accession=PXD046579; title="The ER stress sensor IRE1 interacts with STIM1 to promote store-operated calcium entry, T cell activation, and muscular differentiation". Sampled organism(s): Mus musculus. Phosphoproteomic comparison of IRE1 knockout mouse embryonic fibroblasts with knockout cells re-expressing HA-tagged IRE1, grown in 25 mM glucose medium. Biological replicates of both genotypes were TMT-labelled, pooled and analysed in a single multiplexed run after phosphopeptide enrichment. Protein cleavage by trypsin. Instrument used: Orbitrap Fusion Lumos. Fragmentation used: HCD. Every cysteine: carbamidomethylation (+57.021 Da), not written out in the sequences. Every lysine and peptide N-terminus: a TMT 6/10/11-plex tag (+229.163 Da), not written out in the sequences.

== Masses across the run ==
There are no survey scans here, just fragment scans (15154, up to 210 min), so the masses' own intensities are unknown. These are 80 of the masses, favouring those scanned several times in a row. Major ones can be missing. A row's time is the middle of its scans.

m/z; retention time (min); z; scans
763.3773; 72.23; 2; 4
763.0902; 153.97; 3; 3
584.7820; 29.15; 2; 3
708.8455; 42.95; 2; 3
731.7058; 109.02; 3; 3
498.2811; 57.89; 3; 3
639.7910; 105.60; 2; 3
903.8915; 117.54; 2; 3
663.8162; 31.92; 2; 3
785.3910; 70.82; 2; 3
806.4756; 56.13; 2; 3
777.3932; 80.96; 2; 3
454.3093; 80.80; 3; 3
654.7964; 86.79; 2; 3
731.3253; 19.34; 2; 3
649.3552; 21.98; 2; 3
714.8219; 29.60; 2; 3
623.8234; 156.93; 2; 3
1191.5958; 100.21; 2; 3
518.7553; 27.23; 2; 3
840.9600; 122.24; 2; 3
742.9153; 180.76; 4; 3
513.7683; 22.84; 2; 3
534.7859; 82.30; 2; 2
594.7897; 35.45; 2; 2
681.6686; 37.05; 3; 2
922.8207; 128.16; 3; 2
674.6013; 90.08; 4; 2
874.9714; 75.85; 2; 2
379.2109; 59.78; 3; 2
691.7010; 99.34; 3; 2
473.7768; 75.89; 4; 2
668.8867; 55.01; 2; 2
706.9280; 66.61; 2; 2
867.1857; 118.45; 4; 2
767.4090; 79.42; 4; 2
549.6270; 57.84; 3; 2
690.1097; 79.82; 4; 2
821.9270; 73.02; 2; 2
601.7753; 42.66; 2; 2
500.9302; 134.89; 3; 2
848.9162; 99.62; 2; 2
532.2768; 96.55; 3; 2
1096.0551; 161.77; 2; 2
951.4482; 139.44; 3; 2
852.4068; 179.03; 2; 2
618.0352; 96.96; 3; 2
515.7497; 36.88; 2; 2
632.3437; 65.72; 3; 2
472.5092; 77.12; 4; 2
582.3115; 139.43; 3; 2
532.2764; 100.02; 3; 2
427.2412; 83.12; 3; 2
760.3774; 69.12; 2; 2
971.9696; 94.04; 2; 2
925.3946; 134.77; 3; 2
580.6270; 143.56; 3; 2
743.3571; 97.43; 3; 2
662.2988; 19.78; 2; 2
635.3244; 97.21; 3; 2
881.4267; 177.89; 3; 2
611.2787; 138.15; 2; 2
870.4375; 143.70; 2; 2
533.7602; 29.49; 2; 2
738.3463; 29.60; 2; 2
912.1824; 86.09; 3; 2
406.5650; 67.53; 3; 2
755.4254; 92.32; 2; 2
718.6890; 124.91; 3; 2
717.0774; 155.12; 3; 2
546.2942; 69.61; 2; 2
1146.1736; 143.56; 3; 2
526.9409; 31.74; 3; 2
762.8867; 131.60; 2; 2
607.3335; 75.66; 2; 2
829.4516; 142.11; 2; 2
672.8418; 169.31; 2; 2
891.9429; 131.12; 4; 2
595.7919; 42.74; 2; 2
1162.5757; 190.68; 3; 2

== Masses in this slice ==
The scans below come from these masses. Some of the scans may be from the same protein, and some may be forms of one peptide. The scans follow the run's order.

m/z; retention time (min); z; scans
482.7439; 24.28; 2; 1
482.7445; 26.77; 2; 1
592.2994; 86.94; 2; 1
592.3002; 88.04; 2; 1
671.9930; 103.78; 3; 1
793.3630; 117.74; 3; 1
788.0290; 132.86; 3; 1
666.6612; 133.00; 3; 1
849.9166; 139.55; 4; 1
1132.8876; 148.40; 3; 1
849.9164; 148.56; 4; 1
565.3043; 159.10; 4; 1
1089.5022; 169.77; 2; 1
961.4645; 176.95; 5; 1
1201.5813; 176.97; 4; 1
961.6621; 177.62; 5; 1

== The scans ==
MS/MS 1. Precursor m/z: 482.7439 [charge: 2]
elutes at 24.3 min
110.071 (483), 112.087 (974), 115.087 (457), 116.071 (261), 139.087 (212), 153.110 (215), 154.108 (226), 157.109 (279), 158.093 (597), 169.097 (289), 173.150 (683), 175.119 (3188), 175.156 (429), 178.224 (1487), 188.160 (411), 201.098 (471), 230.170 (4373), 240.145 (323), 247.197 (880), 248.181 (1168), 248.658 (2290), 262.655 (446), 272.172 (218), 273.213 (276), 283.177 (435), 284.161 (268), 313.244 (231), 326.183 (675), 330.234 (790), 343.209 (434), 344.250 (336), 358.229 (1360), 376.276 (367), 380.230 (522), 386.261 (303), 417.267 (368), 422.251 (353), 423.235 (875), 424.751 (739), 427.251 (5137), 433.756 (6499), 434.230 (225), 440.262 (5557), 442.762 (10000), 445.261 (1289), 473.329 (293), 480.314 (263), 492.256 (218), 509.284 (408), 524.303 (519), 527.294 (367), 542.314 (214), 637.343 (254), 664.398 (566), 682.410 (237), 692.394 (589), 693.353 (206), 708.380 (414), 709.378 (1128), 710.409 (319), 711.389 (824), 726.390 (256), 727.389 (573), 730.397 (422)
Proposed sequence: AGS[Phospho]PAPR (almost certain)
Source protein: Tumor necrosis factor alpha-induced protein 3 (Tnfaip3, Q60769)
Interpreted peaks:
- y1+, 175.119
- y2+, 272.172
- y3+, 343.209
- y4+, 440.262
- b2+, 358.229
- y1-H2O+, 157.109
- y1-NH3+, 158.093
- y3-NH3+, 326.183
- y4-H2O+, 422.251
- y4-NH3+, 423.235
- y5-H3PO4+, 509.284
- b3-H3PO4+, 427.251
- b4-H3PO4+, 524.303
- b6-H3PO4+, 692.394
- a1+, 273.213
- a2+, 330.234
- prec-H3PO4++, 433.756
- internal PA, 169.097
- imm(R-NH3), 112.087
- cleaved tag, 230.170

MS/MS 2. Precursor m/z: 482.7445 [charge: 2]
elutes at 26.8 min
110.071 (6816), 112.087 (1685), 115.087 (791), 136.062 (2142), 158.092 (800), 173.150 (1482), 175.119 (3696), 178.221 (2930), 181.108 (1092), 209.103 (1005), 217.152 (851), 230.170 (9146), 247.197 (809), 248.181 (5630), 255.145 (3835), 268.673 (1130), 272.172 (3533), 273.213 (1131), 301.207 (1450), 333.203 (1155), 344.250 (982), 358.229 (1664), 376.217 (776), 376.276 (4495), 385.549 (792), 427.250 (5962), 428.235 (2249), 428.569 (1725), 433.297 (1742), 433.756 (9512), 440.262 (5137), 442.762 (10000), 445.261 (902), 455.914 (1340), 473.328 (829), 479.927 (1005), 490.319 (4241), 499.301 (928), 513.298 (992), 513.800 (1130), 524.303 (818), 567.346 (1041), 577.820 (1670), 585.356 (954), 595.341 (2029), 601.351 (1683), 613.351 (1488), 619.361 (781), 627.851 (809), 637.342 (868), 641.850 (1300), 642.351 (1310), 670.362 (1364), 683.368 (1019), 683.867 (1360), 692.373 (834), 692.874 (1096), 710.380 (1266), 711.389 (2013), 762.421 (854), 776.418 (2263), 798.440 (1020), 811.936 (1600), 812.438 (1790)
Same precursor as scan 1, but 2 min later. The peaks in common include that scan's b2+, y1+, y2+ and y4+.
Proposed sequence: AGS[Phospho]PAPR (almost certain)
Source protein: Tumor necrosis factor alpha-induced protein 3 (Tnfaip3, Q60769)
Interpreted peaks:
- y1+, 175.119
- y2+, 272.172
- y4+, 440.262
- b1+, 301.207
- b2+, 358.229
- y1-NH3+, 158.092
- y2-NH3+, 255.145
- b3-H3PO4+, 427.250
- b4-H3PO4+, 524.303
- b5-H3PO4+, 595.341
- a1+, 273.213
- prec-H3PO4++, 433.756
- imm(R-NH3), 112.087
- cleaved tag, 230.170

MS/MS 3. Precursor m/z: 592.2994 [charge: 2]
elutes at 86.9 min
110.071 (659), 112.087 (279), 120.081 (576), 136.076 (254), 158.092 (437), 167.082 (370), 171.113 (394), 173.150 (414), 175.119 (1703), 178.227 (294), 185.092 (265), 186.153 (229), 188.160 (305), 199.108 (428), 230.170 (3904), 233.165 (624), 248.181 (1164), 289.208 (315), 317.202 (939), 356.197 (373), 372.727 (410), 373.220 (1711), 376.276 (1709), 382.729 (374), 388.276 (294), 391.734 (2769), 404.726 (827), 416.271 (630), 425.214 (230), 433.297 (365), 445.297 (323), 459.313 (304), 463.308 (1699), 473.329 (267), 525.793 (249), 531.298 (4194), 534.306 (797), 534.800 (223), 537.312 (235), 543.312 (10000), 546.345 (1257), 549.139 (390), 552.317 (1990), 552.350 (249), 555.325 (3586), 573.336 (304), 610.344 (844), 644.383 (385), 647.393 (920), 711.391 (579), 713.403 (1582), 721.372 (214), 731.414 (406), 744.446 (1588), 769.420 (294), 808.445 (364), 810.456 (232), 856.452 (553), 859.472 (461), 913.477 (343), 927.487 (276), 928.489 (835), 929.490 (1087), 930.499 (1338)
Proposed sequence: SVDIS[Phospho]PTR (almost certain)
Source protein: FERM domain-containing protein 4A (Frmd4a, Q8BIE6)
Interpreted peaks:
- y1+, 175.119
- y3+, 373.220
- b1+, 317.202
- b2+, 416.271
- b3+, 531.298
- b4+, 644.383
- y1-NH3+, 158.092
- y3-NH3+, 356.197
- y5-H3PO4+, 555.325
- y7-H3PO4+, 769.420
- b5-H3PO4+, 713.403
- b6-H3PO4+, 810.456
- a1+, 289.208
- a2+, 388.276
- prec-H3PO4++, 543.312
- internal PT-CO, 171.113
- internal PT, 199.108
- imm(R-NH3), 112.087
- cleaved tag, 230.170

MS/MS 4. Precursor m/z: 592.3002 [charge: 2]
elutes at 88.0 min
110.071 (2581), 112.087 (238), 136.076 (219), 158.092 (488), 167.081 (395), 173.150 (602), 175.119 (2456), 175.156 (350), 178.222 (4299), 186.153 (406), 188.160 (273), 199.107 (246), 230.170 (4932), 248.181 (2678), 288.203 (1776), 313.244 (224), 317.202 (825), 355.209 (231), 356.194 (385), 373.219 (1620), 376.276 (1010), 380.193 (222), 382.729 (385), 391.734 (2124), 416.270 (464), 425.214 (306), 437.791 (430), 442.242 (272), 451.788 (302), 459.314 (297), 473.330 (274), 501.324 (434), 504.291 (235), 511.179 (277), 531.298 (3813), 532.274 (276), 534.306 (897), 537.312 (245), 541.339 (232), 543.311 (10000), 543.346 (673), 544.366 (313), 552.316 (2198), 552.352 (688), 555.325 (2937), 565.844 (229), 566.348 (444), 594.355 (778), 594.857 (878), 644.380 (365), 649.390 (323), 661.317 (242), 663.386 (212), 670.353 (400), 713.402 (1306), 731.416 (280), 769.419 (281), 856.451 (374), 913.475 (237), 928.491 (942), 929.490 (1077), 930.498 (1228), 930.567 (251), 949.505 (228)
The same precursor as scan 3. The peaks in common include scan 3's b1+, b2+, b3+, b4+, y1+ and y3+.
Proposed sequence: SVDIS[Phospho]PTR (almost certain)
Source protein: FERM domain-containing protein 4A (Frmd4a, Q8BIE6)
Interpreted peaks:
- y1+, 175.119
- y3+, 373.219
- b1+, 317.202
- b2+, 416.270
- b3+, 531.298
- b4+, 644.380
- y1-NH3+, 158.092
- y3-H2O+, 355.209
- y3-NH3+, 356.194
- y4-H3PO4+, 442.242
- y5-H3PO4+, 555.325
- y6-H3PO4+, 670.353
- y7-H3PO4+, 769.419
- b5-H3PO4+, 713.402
- prec-H3PO4++, 543.311
- internal PT, 199.107
- imm(R-NH3), 112.087
- cleaved tag, 230.170

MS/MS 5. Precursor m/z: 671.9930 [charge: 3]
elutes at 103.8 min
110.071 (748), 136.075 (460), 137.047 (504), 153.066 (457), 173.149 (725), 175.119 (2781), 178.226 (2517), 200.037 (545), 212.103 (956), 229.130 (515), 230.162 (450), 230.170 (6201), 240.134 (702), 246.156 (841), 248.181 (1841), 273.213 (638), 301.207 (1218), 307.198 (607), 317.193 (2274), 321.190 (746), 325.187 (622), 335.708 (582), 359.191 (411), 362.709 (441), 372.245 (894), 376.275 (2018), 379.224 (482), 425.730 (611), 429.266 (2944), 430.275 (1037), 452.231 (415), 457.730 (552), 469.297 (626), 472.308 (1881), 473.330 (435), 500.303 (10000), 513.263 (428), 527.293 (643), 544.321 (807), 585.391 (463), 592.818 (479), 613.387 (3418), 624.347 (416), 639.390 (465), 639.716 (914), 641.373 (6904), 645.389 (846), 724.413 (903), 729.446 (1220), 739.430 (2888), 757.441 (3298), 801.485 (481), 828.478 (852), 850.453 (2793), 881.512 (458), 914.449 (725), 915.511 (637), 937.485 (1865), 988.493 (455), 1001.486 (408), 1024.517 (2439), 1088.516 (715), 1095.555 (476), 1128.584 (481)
Proposed sequence: AAGALGSASSGS[Phospho]M[Oxidation]PNLAAR (highly likely)
Source protein: FERM domain-containing protein 4A (Frmd4a, Q8BIE6)
Interpreted peaks:
- y1+, 175.119
- y2+, 246.156
- y3+, 317.193
- y4+, 430.275
- y5+, 544.321
- y6+, 641.373
- y6++, 321.190
- b1+, 301.207
- b2+, 372.245
- b3+, 429.266
- b4+, 500.303
- b5+, 613.387
- b7+, 757.441
- b8+, 828.478
- b9+, 915.511
- y2-NH3+, 229.130
- y5-NH3+, 527.293
- y6-NH3+, 624.347
- y7-CH4SO+, 724.413
- y9-H3PO4+, 914.449
- y9-H3PO4++, 457.730
- y10-H3PO4+, 1001.486
- y11-H3PO4+, 1088.516
- b7-H2O+, 739.430
- b12-H3PO4+, 1128.584
- a1+, 273.213
- a4+, 472.308
- a5+, 585.391
- a7+, 729.446
- internal PN, 212.103
- internal PNL, 325.187
- cleaved tag, 230.170

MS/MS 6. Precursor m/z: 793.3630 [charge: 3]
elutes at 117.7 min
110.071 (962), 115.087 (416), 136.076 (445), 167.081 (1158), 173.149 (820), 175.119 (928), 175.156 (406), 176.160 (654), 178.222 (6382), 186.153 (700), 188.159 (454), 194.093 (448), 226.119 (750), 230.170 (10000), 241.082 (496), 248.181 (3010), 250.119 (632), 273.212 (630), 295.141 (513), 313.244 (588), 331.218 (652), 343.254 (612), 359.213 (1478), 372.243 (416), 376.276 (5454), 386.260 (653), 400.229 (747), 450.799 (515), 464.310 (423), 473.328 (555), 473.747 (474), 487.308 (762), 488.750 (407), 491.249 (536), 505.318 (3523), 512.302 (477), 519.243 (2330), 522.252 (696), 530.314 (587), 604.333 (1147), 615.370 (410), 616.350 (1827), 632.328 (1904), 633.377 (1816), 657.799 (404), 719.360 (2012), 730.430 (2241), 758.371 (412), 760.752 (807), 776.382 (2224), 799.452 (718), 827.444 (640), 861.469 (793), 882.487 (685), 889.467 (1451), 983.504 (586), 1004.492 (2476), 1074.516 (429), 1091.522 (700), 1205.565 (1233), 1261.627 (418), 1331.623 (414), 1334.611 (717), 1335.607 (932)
Proposed sequence: ECLSGLDSNEM[Oxidation]S[Phospho]PQEK (almost certain)
Source protein: HEAT repeat-containing protein 3 (Heatr3, Q8BQM4)
Interpreted peaks:
- y1+, 376.276
- y2+, 505.318
- y3+, 633.377
- y4+, 730.430
- b1+, 359.213
- b2+, 519.243
- b3+, 632.328
- b4+, 719.360
- b5+, 776.382
- b6+, 889.467
- b7+, 1004.492
- b8+, 1091.522
- b9+, 1205.565
- b10+, 1334.611
- y2-H2O+, 487.308
- y3-H2O+, 615.370
- y3-NH3+, 616.350
- y5-H3PO4+, 799.452
- y5-H3PO4++, 400.229
- y6-H3PO4++, 473.747
- b5-H2O+, 758.371
- a1+, 331.218
- a2+, 491.249
- a3+, 604.333
- a6+, 861.469
- internal PQ, 226.119
- cleaved tag, 230.170
- b10+ isotope, 1335.607

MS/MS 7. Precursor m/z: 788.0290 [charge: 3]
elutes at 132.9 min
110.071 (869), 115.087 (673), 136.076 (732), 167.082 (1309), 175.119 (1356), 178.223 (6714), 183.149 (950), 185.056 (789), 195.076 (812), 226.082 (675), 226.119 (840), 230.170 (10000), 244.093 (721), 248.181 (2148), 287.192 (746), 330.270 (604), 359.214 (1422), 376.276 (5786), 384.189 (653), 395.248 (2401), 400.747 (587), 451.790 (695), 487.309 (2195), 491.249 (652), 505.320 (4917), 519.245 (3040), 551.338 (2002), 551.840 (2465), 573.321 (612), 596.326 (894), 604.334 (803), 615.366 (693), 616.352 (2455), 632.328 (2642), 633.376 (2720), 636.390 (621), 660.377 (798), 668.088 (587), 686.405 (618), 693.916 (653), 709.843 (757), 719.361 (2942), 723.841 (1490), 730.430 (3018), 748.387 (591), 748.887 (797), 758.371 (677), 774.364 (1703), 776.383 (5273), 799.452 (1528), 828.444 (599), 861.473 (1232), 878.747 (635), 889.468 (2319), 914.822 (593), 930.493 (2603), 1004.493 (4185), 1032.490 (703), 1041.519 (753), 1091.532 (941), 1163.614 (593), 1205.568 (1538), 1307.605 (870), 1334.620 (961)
Relative to scan 6, the neutral mass is about 16.00 Da lighter. The peaks in common include scan 6's b7+, b8+, b9+, b10+, y1+, y2+, y3+ and y4+.
Proposed sequence: ECLSGLDSNEMS[Phospho]PQEK (almost certain)
Source protein: HEAT repeat-containing protein 3 (Heatr3, Q8BQM4)
Interpreted peaks:
- y1+, 376.276
- y2+, 505.320
- y3+, 633.376
- y4+, 730.430
- b1+, 359.214
- b2+, 519.245
- b3+, 632.328
- b4+, 719.361
- b5+, 776.383
- b6+, 889.468
- b7+, 1004.493
- b8+, 1091.532
- b9+, 1205.568
- b10+, 1334.620
- y2-H2O+, 487.309
- y3-H2O+, 615.366
- y3-NH3+, 616.352
- y5-H3PO4+, 799.452
- y6-H3PO4+, 930.493
- b5-H2O+, 758.371
- a2+, 491.249
- a3+, 604.334
- a5+, 748.387
- a6+, 861.473
- internal NE-H2O, 226.082
- internal PQ, 226.119
- internal NE, 244.093
- cleaved tag, 230.170

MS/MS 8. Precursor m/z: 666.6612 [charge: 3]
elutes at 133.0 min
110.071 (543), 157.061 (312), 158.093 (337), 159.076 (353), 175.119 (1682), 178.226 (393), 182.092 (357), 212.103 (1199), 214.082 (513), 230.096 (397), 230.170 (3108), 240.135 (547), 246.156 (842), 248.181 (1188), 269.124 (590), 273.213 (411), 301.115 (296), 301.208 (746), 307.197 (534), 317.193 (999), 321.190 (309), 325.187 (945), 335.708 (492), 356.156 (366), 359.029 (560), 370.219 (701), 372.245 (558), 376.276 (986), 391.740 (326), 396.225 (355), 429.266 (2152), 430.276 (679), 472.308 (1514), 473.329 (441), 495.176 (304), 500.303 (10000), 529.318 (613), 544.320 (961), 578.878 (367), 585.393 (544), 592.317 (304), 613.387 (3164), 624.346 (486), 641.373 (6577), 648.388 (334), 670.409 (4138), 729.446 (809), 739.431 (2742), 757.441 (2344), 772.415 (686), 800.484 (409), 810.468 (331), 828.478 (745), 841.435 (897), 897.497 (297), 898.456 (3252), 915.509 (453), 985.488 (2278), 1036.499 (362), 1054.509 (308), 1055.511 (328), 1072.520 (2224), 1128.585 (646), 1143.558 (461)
Compared with scan 5, this peptide measures about 16.00 Da lighter. Recurring here: that scan's b9+, y1+, y2+, y3+, y4+, y5+, y6+ and y6++.
Proposed sequence: AAGALGSASSGS[Phospho]MPNLAAR (almost certain)
Source protein: FERM domain-containing protein 4A (Frmd4a, Q8BIE6)
Interpreted peaks:
- y1+, 175.119
- y2+, 246.156
- y3+, 317.193
- y4+, 430.276
- y5+, 544.320
- y6+, 641.373
- y6++, 321.190
- y7+, 772.415
- b1+, 301.208
- b2+, 372.245
- b3+, 429.266
- b4+, 500.303
- b5+, 613.387
- b6+, 670.409
- b7+, 757.441
- b8+, 828.478
- b9+, 915.509
- y1-NH3+, 158.093
- y6-NH3+, 624.346
- y8-H3PO4+, 841.435
- y9-H3PO4+, 898.456
- y10-H3PO4+, 985.488
- y11-H3PO4+, 1072.520
- y12-H3PO4+, 1143.558
- b7-H2O+, 739.431
- b8-H2O+, 810.468
- b9-H2O+, 897.497
- b12-H3PO4+, 1128.585
- a1+, 273.213
- a4+, 472.308
- a5+, 585.393
- a7+, 729.446
- a8+, 800.484
- internal SA, 159.076
- internal PN, 212.103
- internal PNL, 325.187
- internal PNLA, 396.225
- cleaved tag, 230.170

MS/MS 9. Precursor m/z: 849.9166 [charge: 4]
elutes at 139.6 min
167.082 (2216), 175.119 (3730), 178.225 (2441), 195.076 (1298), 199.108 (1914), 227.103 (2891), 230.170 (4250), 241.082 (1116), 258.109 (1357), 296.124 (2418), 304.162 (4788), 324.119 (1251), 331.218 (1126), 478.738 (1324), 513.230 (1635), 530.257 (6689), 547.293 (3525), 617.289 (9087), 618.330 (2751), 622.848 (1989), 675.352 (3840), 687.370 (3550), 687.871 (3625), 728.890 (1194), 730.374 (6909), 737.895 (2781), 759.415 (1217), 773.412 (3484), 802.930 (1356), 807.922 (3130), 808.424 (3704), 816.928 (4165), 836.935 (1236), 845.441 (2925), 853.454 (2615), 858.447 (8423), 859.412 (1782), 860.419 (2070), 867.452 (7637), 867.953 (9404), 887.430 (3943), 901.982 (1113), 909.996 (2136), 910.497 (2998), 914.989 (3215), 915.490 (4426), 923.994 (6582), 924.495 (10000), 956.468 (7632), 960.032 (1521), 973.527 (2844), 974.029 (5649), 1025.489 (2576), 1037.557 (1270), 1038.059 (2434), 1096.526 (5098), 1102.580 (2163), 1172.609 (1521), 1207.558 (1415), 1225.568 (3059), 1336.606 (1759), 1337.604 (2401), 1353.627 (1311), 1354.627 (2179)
Proposed sequence: TSEAGPDKETASTLVQEAS[Phospho]PELSPEER (almost certain)
Source protein: Cholesin (Chlsn, Q9CXL3)
Interpreted peaks:
- y1+, 175.119
- y2+, 304.162
- y4+, 530.257
- y5+, 617.289
- y6+, 730.374
- y7+, 859.412
- y8+, 956.468
- y8++, 478.738
- b1+, 331.218
- b3+, 547.293
- b4+, 618.330
- b5+, 675.352
- b7+, 887.430
- b8++, 622.848
- b9++, 687.370
- b10++, 737.895
- b11++, 773.412
- b12++, 816.928
- b13++, 867.452
- b14++, 923.994
- b15++, 973.527
- b16++, 1037.557
- y4-NH3+, 513.230
- y9-H3PO4+, 1025.489
- y10-H3PO4+, 1096.526
- y11-H3PO4+, 1225.568
- y12-H3PO4+, 1353.627
- b10-H2O++, 728.890
- b12-H2O++, 807.922
- b13-H2O++, 858.447
- b14-H2O++, 914.989
- internal PE-CO, 199.108
- internal PE, 227.103
- internal QE, 258.109
- cleaved tag, 230.170
- b9++ isotope, 687.871
- b12-H2O++ isotope, 808.424
- b13++ isotope, 867.953
- b14-H2O++ isotope, 915.490
- b14++ isotope, 924.495
- b15++ isotope, 974.029
- b16++ isotope, 1038.059

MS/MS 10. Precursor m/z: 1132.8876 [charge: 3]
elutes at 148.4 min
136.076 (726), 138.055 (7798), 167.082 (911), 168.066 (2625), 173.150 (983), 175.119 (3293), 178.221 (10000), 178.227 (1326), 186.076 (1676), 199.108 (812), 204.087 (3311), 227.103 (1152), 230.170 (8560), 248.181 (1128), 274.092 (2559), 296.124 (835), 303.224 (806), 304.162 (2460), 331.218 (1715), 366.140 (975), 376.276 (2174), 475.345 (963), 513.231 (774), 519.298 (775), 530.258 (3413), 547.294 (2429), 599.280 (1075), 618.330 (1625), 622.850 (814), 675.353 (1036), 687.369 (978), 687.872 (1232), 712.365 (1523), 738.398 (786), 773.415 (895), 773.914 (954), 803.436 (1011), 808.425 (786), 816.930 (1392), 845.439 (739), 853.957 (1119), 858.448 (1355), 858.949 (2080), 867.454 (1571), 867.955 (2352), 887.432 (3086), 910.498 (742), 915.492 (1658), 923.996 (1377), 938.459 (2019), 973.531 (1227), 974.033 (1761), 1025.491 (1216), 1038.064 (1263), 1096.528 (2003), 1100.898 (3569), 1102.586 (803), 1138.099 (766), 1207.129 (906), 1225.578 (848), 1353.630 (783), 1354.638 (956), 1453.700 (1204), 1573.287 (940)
Same neutral mass as scan 9, in a different charge state, but 9 min later. A modification may sit on another residue here, which would move the fragments between the two sites. The peaks in common include that scan's b11++, b12++, b13++, b14++, b15++, y1+, y2+ and y4+.
Proposed sequence: TSEAGPDKETASTLVQEASPELS[Phospho]PEER (almost certain)
Source protein: Cholesin (Chlsn, Q9CXL3)
Interpreted peaks:
- y1+, 175.119
- y2+, 304.162
- y4+, 530.258
- b1+, 331.218
- b3+, 547.294
- b4+, 618.330
- b5+, 675.353
- b7+, 887.432
- b8++, 622.850
- b9++, 687.369
- b11++, 773.415
- b12++, 816.930
- b13++, 867.454
- b14++, 923.996
- b15++, 973.531
- y4-NH3+, 513.231
- y5-H3PO4+, 599.280
- y6-H3PO4+, 712.365
- y8-H3PO4+, 938.459
- y9-H3PO4+, 1025.491
- y10-H3PO4+, 1096.528
- y11-H3PO4+, 1225.578
- y12-H3PO4+, 1353.630
- b13-H2O++, 858.448
- a1+, 303.224
- a3+, 519.298
- cleaved tag, 230.170
- b9++ isotope, 687.872
- b11++ isotope, 773.914
- b13-H2O++ isotope, 858.949
- b13++ isotope, 867.955
- b15++ isotope, 974.033
- y12-H3PO4+ isotope, 1354.638

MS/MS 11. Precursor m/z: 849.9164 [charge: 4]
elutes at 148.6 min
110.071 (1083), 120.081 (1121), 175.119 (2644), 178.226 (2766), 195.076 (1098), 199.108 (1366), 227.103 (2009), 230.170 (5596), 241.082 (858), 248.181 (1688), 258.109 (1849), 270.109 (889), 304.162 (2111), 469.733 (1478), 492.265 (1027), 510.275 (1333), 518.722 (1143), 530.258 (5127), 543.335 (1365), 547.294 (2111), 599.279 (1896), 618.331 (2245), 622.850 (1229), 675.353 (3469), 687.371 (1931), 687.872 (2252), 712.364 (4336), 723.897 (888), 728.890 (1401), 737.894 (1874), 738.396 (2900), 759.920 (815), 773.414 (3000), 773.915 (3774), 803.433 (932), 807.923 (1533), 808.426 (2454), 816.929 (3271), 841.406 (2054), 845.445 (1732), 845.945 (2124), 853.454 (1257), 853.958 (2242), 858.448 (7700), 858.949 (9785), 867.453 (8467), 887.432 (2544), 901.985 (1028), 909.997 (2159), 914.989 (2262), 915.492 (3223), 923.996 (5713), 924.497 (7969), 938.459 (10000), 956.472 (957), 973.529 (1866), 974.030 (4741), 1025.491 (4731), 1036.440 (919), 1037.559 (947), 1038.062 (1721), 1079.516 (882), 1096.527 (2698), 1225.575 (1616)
The same precursor as scan 9, but 9 min later. A modification may sit on another residue here, which would move the fragments between the two sites. The peaks in common include that scan's b12++, b13++, b14++, b15++, b16++, y1+, y2+ and y4+.
Proposed sequence: TSEAGPDKETASTLVQEASPELS[Phospho]PEER (almost certain)
Source protein: Cholesin (Chlsn, Q9CXL3)
Interpreted peaks:
- y1+, 175.119
- y2+, 304.162
- y4+, 530.258
- y8+, 1036.440
- y8++, 518.722
- b3+, 547.294
- b4+, 618.331
- b5+, 675.353
- b7+, 887.432
- b8++, 622.850
- b9++, 687.371
- b10++, 737.894
- b11++, 773.414
- b12++, 816.929
- b13++, 867.453
- b14++, 923.996
- b15++, 973.529
- b16++, 1037.559
- y5-H3PO4+, 599.279
- y6-H3PO4+, 712.364
- y7-H3PO4+, 841.406
- y8-H3PO4+, 938.459
- y8-H3PO4++, 469.733
- y9-H3PO4+, 1025.491
- y10-H3PO4+, 1096.527
- y11-H3PO4+, 1225.575
- b10-H2O++, 728.890
- b12-H2O++, 807.923
- b13-H2O++, 858.448
- b14-H2O++, 914.989
- internal PE-CO, 199.108
- internal PE, 227.103
- internal QE, 258.109
- internal GPD, 270.109
- cleaved tag, 230.170
- b9++ isotope, 687.872
- b10++ isotope, 738.396
- b11++ isotope, 773.915
- b12-H2O++ isotope, 808.426
- b13-H2O++ isotope, 858.949
- b14-H2O++ isotope, 915.492
- b14++ isotope, 924.497
- b16++ isotope, 1038.062

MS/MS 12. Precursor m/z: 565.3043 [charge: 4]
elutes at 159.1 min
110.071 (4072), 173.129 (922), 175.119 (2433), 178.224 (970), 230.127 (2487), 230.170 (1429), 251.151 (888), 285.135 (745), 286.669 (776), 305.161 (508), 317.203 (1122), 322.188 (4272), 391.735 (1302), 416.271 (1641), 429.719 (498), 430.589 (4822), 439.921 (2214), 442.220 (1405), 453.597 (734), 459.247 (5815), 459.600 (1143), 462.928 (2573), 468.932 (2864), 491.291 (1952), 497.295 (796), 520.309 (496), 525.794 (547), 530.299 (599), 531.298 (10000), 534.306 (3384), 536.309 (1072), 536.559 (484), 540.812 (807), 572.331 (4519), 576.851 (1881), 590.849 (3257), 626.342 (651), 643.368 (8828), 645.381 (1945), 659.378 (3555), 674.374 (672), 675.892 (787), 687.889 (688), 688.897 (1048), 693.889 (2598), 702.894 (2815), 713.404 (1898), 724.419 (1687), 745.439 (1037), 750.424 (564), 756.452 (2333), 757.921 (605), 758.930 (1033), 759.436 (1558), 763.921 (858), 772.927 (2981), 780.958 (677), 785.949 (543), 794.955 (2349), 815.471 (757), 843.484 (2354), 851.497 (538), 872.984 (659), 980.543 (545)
Compared with scan 4, this peptide measures about 1074.60 Da heavier. Shared peaks include scan 4's b1+, b2+, b3+ and y1+.
Proposed sequence: SVDIS[Phospho]PTRLHSLALHFR (almost certain)
Source protein: FERM domain-containing protein 4A (Frmd4a, Q8BIE6)
Interpreted peaks:
- y1+, 175.119
- y2+, 322.188
- y3+, 459.247
- y3++, 230.127
- y4+, 572.331
- y4++, 286.669
- y5+, 643.368
- y6+, 756.452
- y7+, 843.484
- y8+, 980.543
- y11++, 675.892
- y12++, 724.419
- b1+, 317.203
- b2+, 416.271
- b3+, 531.298
- y2-NH3+, 305.161
- y3-NH3+, 442.220
- y5-NH3+, 626.342
- y13-H3PO4++, 758.930
- y14-H3PO4++, 815.471
- y15-H3PO4++, 872.984
- b5-H3PO4+, 713.404
- b8-H3PO4++, 534.306
- b9-H3PO4++, 590.849
- b10-H3PO4++, 659.378
- b11-H3PO4++, 702.894
- b12-H3PO4++, 759.436
- b13-H3PO4++, 794.955
- b14-H3PO4++, 851.497
- prec-H3PO4++++, 540.812
- internal LH, 251.151
- internal HF, 285.135
- imm(H), 110.071
- cleaved tag, 230.170

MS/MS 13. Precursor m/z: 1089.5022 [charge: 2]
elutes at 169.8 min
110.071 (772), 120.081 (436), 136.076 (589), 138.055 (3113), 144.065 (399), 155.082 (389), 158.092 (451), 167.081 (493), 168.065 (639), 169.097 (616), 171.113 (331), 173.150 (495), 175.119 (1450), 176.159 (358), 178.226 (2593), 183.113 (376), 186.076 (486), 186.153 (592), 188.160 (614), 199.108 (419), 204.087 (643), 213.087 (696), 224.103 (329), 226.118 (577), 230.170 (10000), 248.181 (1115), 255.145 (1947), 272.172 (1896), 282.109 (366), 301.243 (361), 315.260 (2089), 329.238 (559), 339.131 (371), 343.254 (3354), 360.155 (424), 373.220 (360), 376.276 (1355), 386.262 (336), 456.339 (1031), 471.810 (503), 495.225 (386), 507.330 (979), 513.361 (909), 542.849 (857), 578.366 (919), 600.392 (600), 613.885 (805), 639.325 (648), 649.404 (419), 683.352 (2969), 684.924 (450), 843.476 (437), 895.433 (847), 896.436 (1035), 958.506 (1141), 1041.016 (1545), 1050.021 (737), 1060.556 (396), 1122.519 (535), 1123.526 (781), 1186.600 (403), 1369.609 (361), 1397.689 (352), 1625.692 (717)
Proposed sequence: LLGSENDTGS[Phospho]PDFYTPR (more likely than not); or LLGSENDT[Phospho]GSPDFYTPR (less likely)
Source protein: FERM domain-containing protein 4A (Frmd4a, Q8BIE6)
Interpreted peaks (best match):
- y1+, 175.119
- y2+, 272.172
- y3+, 373.220
- y5+, 683.352
- y7+, 895.433
- b1+, 343.254
- b2+, 456.339
- b3+, 513.361
- b4+, 600.392
- b6+, 843.476
- b7+, 958.506
- y1-NH3+, 158.092
- y2-NH3+, 255.145
- y10-H3PO4+, 1122.519
- b13-NH3+, 1625.692
- a1+, 315.260
- internal PDF, 360.155
- imm(F), 120.081
- imm(Y), 136.076
- cleaved tag, 230.170

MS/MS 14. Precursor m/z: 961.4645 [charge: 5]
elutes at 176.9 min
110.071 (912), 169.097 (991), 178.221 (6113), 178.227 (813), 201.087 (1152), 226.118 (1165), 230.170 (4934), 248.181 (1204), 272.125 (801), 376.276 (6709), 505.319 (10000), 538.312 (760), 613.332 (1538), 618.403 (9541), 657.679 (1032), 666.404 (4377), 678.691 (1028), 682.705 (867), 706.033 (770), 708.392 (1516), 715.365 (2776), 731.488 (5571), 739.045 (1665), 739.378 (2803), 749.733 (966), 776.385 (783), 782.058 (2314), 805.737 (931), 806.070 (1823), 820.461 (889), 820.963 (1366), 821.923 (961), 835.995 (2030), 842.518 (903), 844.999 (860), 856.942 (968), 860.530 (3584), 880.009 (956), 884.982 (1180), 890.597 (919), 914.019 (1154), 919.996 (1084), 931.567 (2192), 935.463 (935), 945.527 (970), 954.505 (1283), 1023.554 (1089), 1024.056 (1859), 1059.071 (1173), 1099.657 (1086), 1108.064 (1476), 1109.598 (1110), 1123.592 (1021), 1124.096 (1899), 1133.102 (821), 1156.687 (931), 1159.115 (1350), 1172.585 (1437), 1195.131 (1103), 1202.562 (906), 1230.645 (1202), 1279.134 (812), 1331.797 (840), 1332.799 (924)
Proposed sequence: FKRPQFS[Phospho]PIESCQAEAAAASNGTGDEEDDGPAAELLEK (highly likely)
Source protein: HEAT repeat-containing protein 3 (Heatr3, Q8BQM4)
Interpreted peaks:
- y1+, 376.276
- y2+, 505.319
- y3+, 618.403
- y4+, 731.488
- y5+, 860.530
- y6+, 931.567
- y8+, 1099.657
- y9+, 1156.687
- b3+, 890.597
- b9++, 820.461
- b10++, 884.982
- b13+++, 715.365
- b14++, 1108.064
- b14+++, 739.045
- b15++, 1172.585
- b15+++, 782.058
- b16+++, 805.737
- b18++, 1279.134
- y5-H2O+, 842.518
- b7-H3PO4+, 1331.797
- b7-H3PO4++, 666.404
- b10-H3PO4++, 835.995
- b13-H3PO4++, 1023.554
- b14-H3PO4++, 1059.071
- b15-H3PO4++, 1123.592
- b16-H3PO4++, 1159.115
- internal PA, 169.097
- internal AE, 201.087
- internal PQ, 226.118
- internal AEA, 272.125
- cleaved tag, 230.170
- b14+++ isotope, 739.378
- b16+++ isotope, 806.070
- b9++ isotope, 820.963
- b13-H3PO4++ isotope, 1024.056
- b15-H3PO4++ isotope, 1124.096
- b7-H3PO4+ isotope, 1332.799

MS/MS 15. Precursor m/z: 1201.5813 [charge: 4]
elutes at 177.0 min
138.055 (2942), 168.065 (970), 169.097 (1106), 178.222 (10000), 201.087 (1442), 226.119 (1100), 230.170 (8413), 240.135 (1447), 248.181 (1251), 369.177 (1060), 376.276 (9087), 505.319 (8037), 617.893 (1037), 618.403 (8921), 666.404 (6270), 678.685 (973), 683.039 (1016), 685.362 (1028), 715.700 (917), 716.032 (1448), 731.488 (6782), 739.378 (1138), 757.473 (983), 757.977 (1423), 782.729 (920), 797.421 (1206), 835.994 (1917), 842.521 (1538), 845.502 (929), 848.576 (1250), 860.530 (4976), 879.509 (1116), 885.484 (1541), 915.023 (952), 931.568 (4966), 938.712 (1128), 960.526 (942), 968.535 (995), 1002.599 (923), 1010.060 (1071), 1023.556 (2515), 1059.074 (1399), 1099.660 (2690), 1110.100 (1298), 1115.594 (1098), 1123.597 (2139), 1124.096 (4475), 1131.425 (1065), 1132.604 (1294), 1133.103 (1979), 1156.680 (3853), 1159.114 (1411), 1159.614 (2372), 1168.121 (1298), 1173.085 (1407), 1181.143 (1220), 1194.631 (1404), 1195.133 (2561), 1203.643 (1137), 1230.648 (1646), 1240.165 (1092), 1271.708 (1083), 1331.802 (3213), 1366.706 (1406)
Same neutral mass as scan 14, at another charge and at about the same time. Shared peaks include that scan's y1+, y2+, y3+, y4+, y5+, y6+, y8+ and y9+.
Proposed sequence: FKRPQFS[Phospho]PIESCQAEAAAASNGTGDEEDDGPAAELLEK (highly likely)
Source protein: HEAT repeat-containing protein 3 (Heatr3, Q8BQM4)
Interpreted peaks:
- y1+, 376.276
- y2+, 505.319
- y3+, 618.403
- y4+, 731.488
- y5+, 860.530
- y6+, 931.568
- y7+, 1002.599
- y8+, 1099.660
- y9+, 1156.680
- y10+, 1271.708
- y5-H2O+, 842.521
- y11-NH3++, 685.362
- b7-H3PO4+, 1331.802
- b7-H3PO4++, 666.404
- b10-H3PO4++, 835.994
- b11-H3PO4++, 879.509
- b13-H3PO4++, 1023.556
- b14-H3PO4++, 1059.074
- b15-H3PO4++, 1123.597
- b16-H3PO4++, 1159.114
- b17-H3PO4++, 1194.631
- internal PA, 169.097
- internal AE, 201.087
- internal PQ, 226.119
- internal PAA, 240.135
- internal PAAE, 369.177
- cleaved tag, 230.170
- b15-H3PO4++ isotope, 1124.096
- b16-H3PO4++ isotope, 1159.614
- b17-H3PO4++ isotope, 1195.133

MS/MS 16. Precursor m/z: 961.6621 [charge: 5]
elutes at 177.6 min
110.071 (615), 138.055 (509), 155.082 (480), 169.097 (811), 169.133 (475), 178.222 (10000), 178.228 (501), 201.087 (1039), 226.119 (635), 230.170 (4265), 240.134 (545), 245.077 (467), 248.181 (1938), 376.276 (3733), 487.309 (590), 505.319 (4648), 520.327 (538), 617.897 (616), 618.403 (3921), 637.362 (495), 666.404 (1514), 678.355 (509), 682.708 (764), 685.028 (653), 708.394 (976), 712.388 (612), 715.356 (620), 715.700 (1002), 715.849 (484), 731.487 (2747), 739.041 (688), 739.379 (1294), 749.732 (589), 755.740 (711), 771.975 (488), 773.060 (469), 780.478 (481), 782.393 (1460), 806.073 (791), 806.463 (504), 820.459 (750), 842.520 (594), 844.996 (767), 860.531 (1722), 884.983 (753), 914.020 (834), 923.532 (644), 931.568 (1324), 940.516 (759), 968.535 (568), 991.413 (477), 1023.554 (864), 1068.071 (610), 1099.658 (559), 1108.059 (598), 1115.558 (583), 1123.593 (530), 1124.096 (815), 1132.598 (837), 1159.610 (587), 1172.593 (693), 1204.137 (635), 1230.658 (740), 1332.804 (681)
Proposed sequence: FKRPQFS[Phospho]PIESCQAEAAAASNGTGDEEDDGPAAELLEK picked at isotope +1 (more likely than not); or FKRPQFSPIESCQAEAAAAS[Phospho]N[Deamidated]GTGDEEDDGPAAELLEK (less likely)
Source protein: HEAT repeat-containing protein 3 (Heatr3, Q8BQM4)
Interpreted peaks (best match):
- y1+, 376.276
- y2+, 505.319
- y3+, 618.403
- y4+, 731.487
- y5+, 860.531
- y6+, 931.568
- y8+, 1099.658
- b9++, 820.459
- b10++, 884.983
- b14++, 1108.059
- b14+++, 739.041
- b15++, 1172.593
- y2-H2O+, 487.309
- y5-H2O+, 842.520
- b7-H3PO4++, 666.404
- b13-H3PO4++, 1023.554
- b15-H3PO4++, 1123.593
- internal GPA, 226.119
- internal PAA, 240.134
- cleaved tag, 230.170
- b14+++ isotope, 739.379
- b15-H3PO4++ isotope, 1124.096

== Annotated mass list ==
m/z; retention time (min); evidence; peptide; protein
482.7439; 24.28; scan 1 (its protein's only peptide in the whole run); AGS[Phospho]PAPR; Tnfaip3 (rests on one peptide)
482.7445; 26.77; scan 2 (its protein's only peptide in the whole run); AGS[Phospho]PAPR; Tnfaip3 (rests on one peptide)
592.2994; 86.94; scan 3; SVDIS[Phospho]PTR; Frmd4a
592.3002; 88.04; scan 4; SVDIS[Phospho]PTR; Frmd4a
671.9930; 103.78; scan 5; AAGALGSASSGS[Phospho]M[Oxidation]PNLAAR; Frmd4a
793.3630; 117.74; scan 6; ECLSGLDSNEM[Oxidation]S[Phospho]PQEK; Heatr3
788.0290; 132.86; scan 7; ECLSGLDSNEMS[Phospho]PQEK; Heatr3
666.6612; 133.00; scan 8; AAGALGSASSGS[Phospho]MPNLAAR; Frmd4a
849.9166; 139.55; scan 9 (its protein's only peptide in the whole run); TSEAGPDKETASTLVQEAS[Phospho]PELSPEER; Chlsn (rests on one peptide)
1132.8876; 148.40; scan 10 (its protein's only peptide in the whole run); TSEAGPDKETASTLVQEASPELS[Phospho]PEER; Chlsn (rests on one peptide)
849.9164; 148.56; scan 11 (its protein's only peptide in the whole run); TSEAGPDKETASTLVQEASPELS[Phospho]PEER; Chlsn (rests on one peptide)
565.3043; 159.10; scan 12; SVDIS[Phospho]PTRLHSLALHFR; Frmd4a
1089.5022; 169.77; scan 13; LLGSENDTGS[Phospho]PDFYTPR (site uncertain); Frmd4a
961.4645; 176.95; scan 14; FKRPQFS[Phospho]PIESCQAEAAAASNGTGDEEDDGPAAELLEK; Heatr3
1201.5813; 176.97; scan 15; FKRPQFS[Phospho]PIESCQAEAAAASNGTGDEEDDGPAAELLEK; Heatr3
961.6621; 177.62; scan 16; FKRPQFS[Phospho]PIESCQAEAAAASNGTGDEEDDGPAAELLEK picked at isotope +1 (modification uncertain); Heatr3

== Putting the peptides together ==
- Scans 3, 4, 5, 8, 12 and 13: 4 peptides of FERM domain-containing protein 4A (Frmd4a, Q8BIE6). These scans cover residues 675-691, 703-719 and 774-792 of its 1020 residues.
- Scans 6, 7, 14, 15 and 16: 2 peptides of HEAT repeat-containing protein 3 (Heatr3, Q8BQM4). These scans cover residues 9-46 and 133-148 of its 679 residues.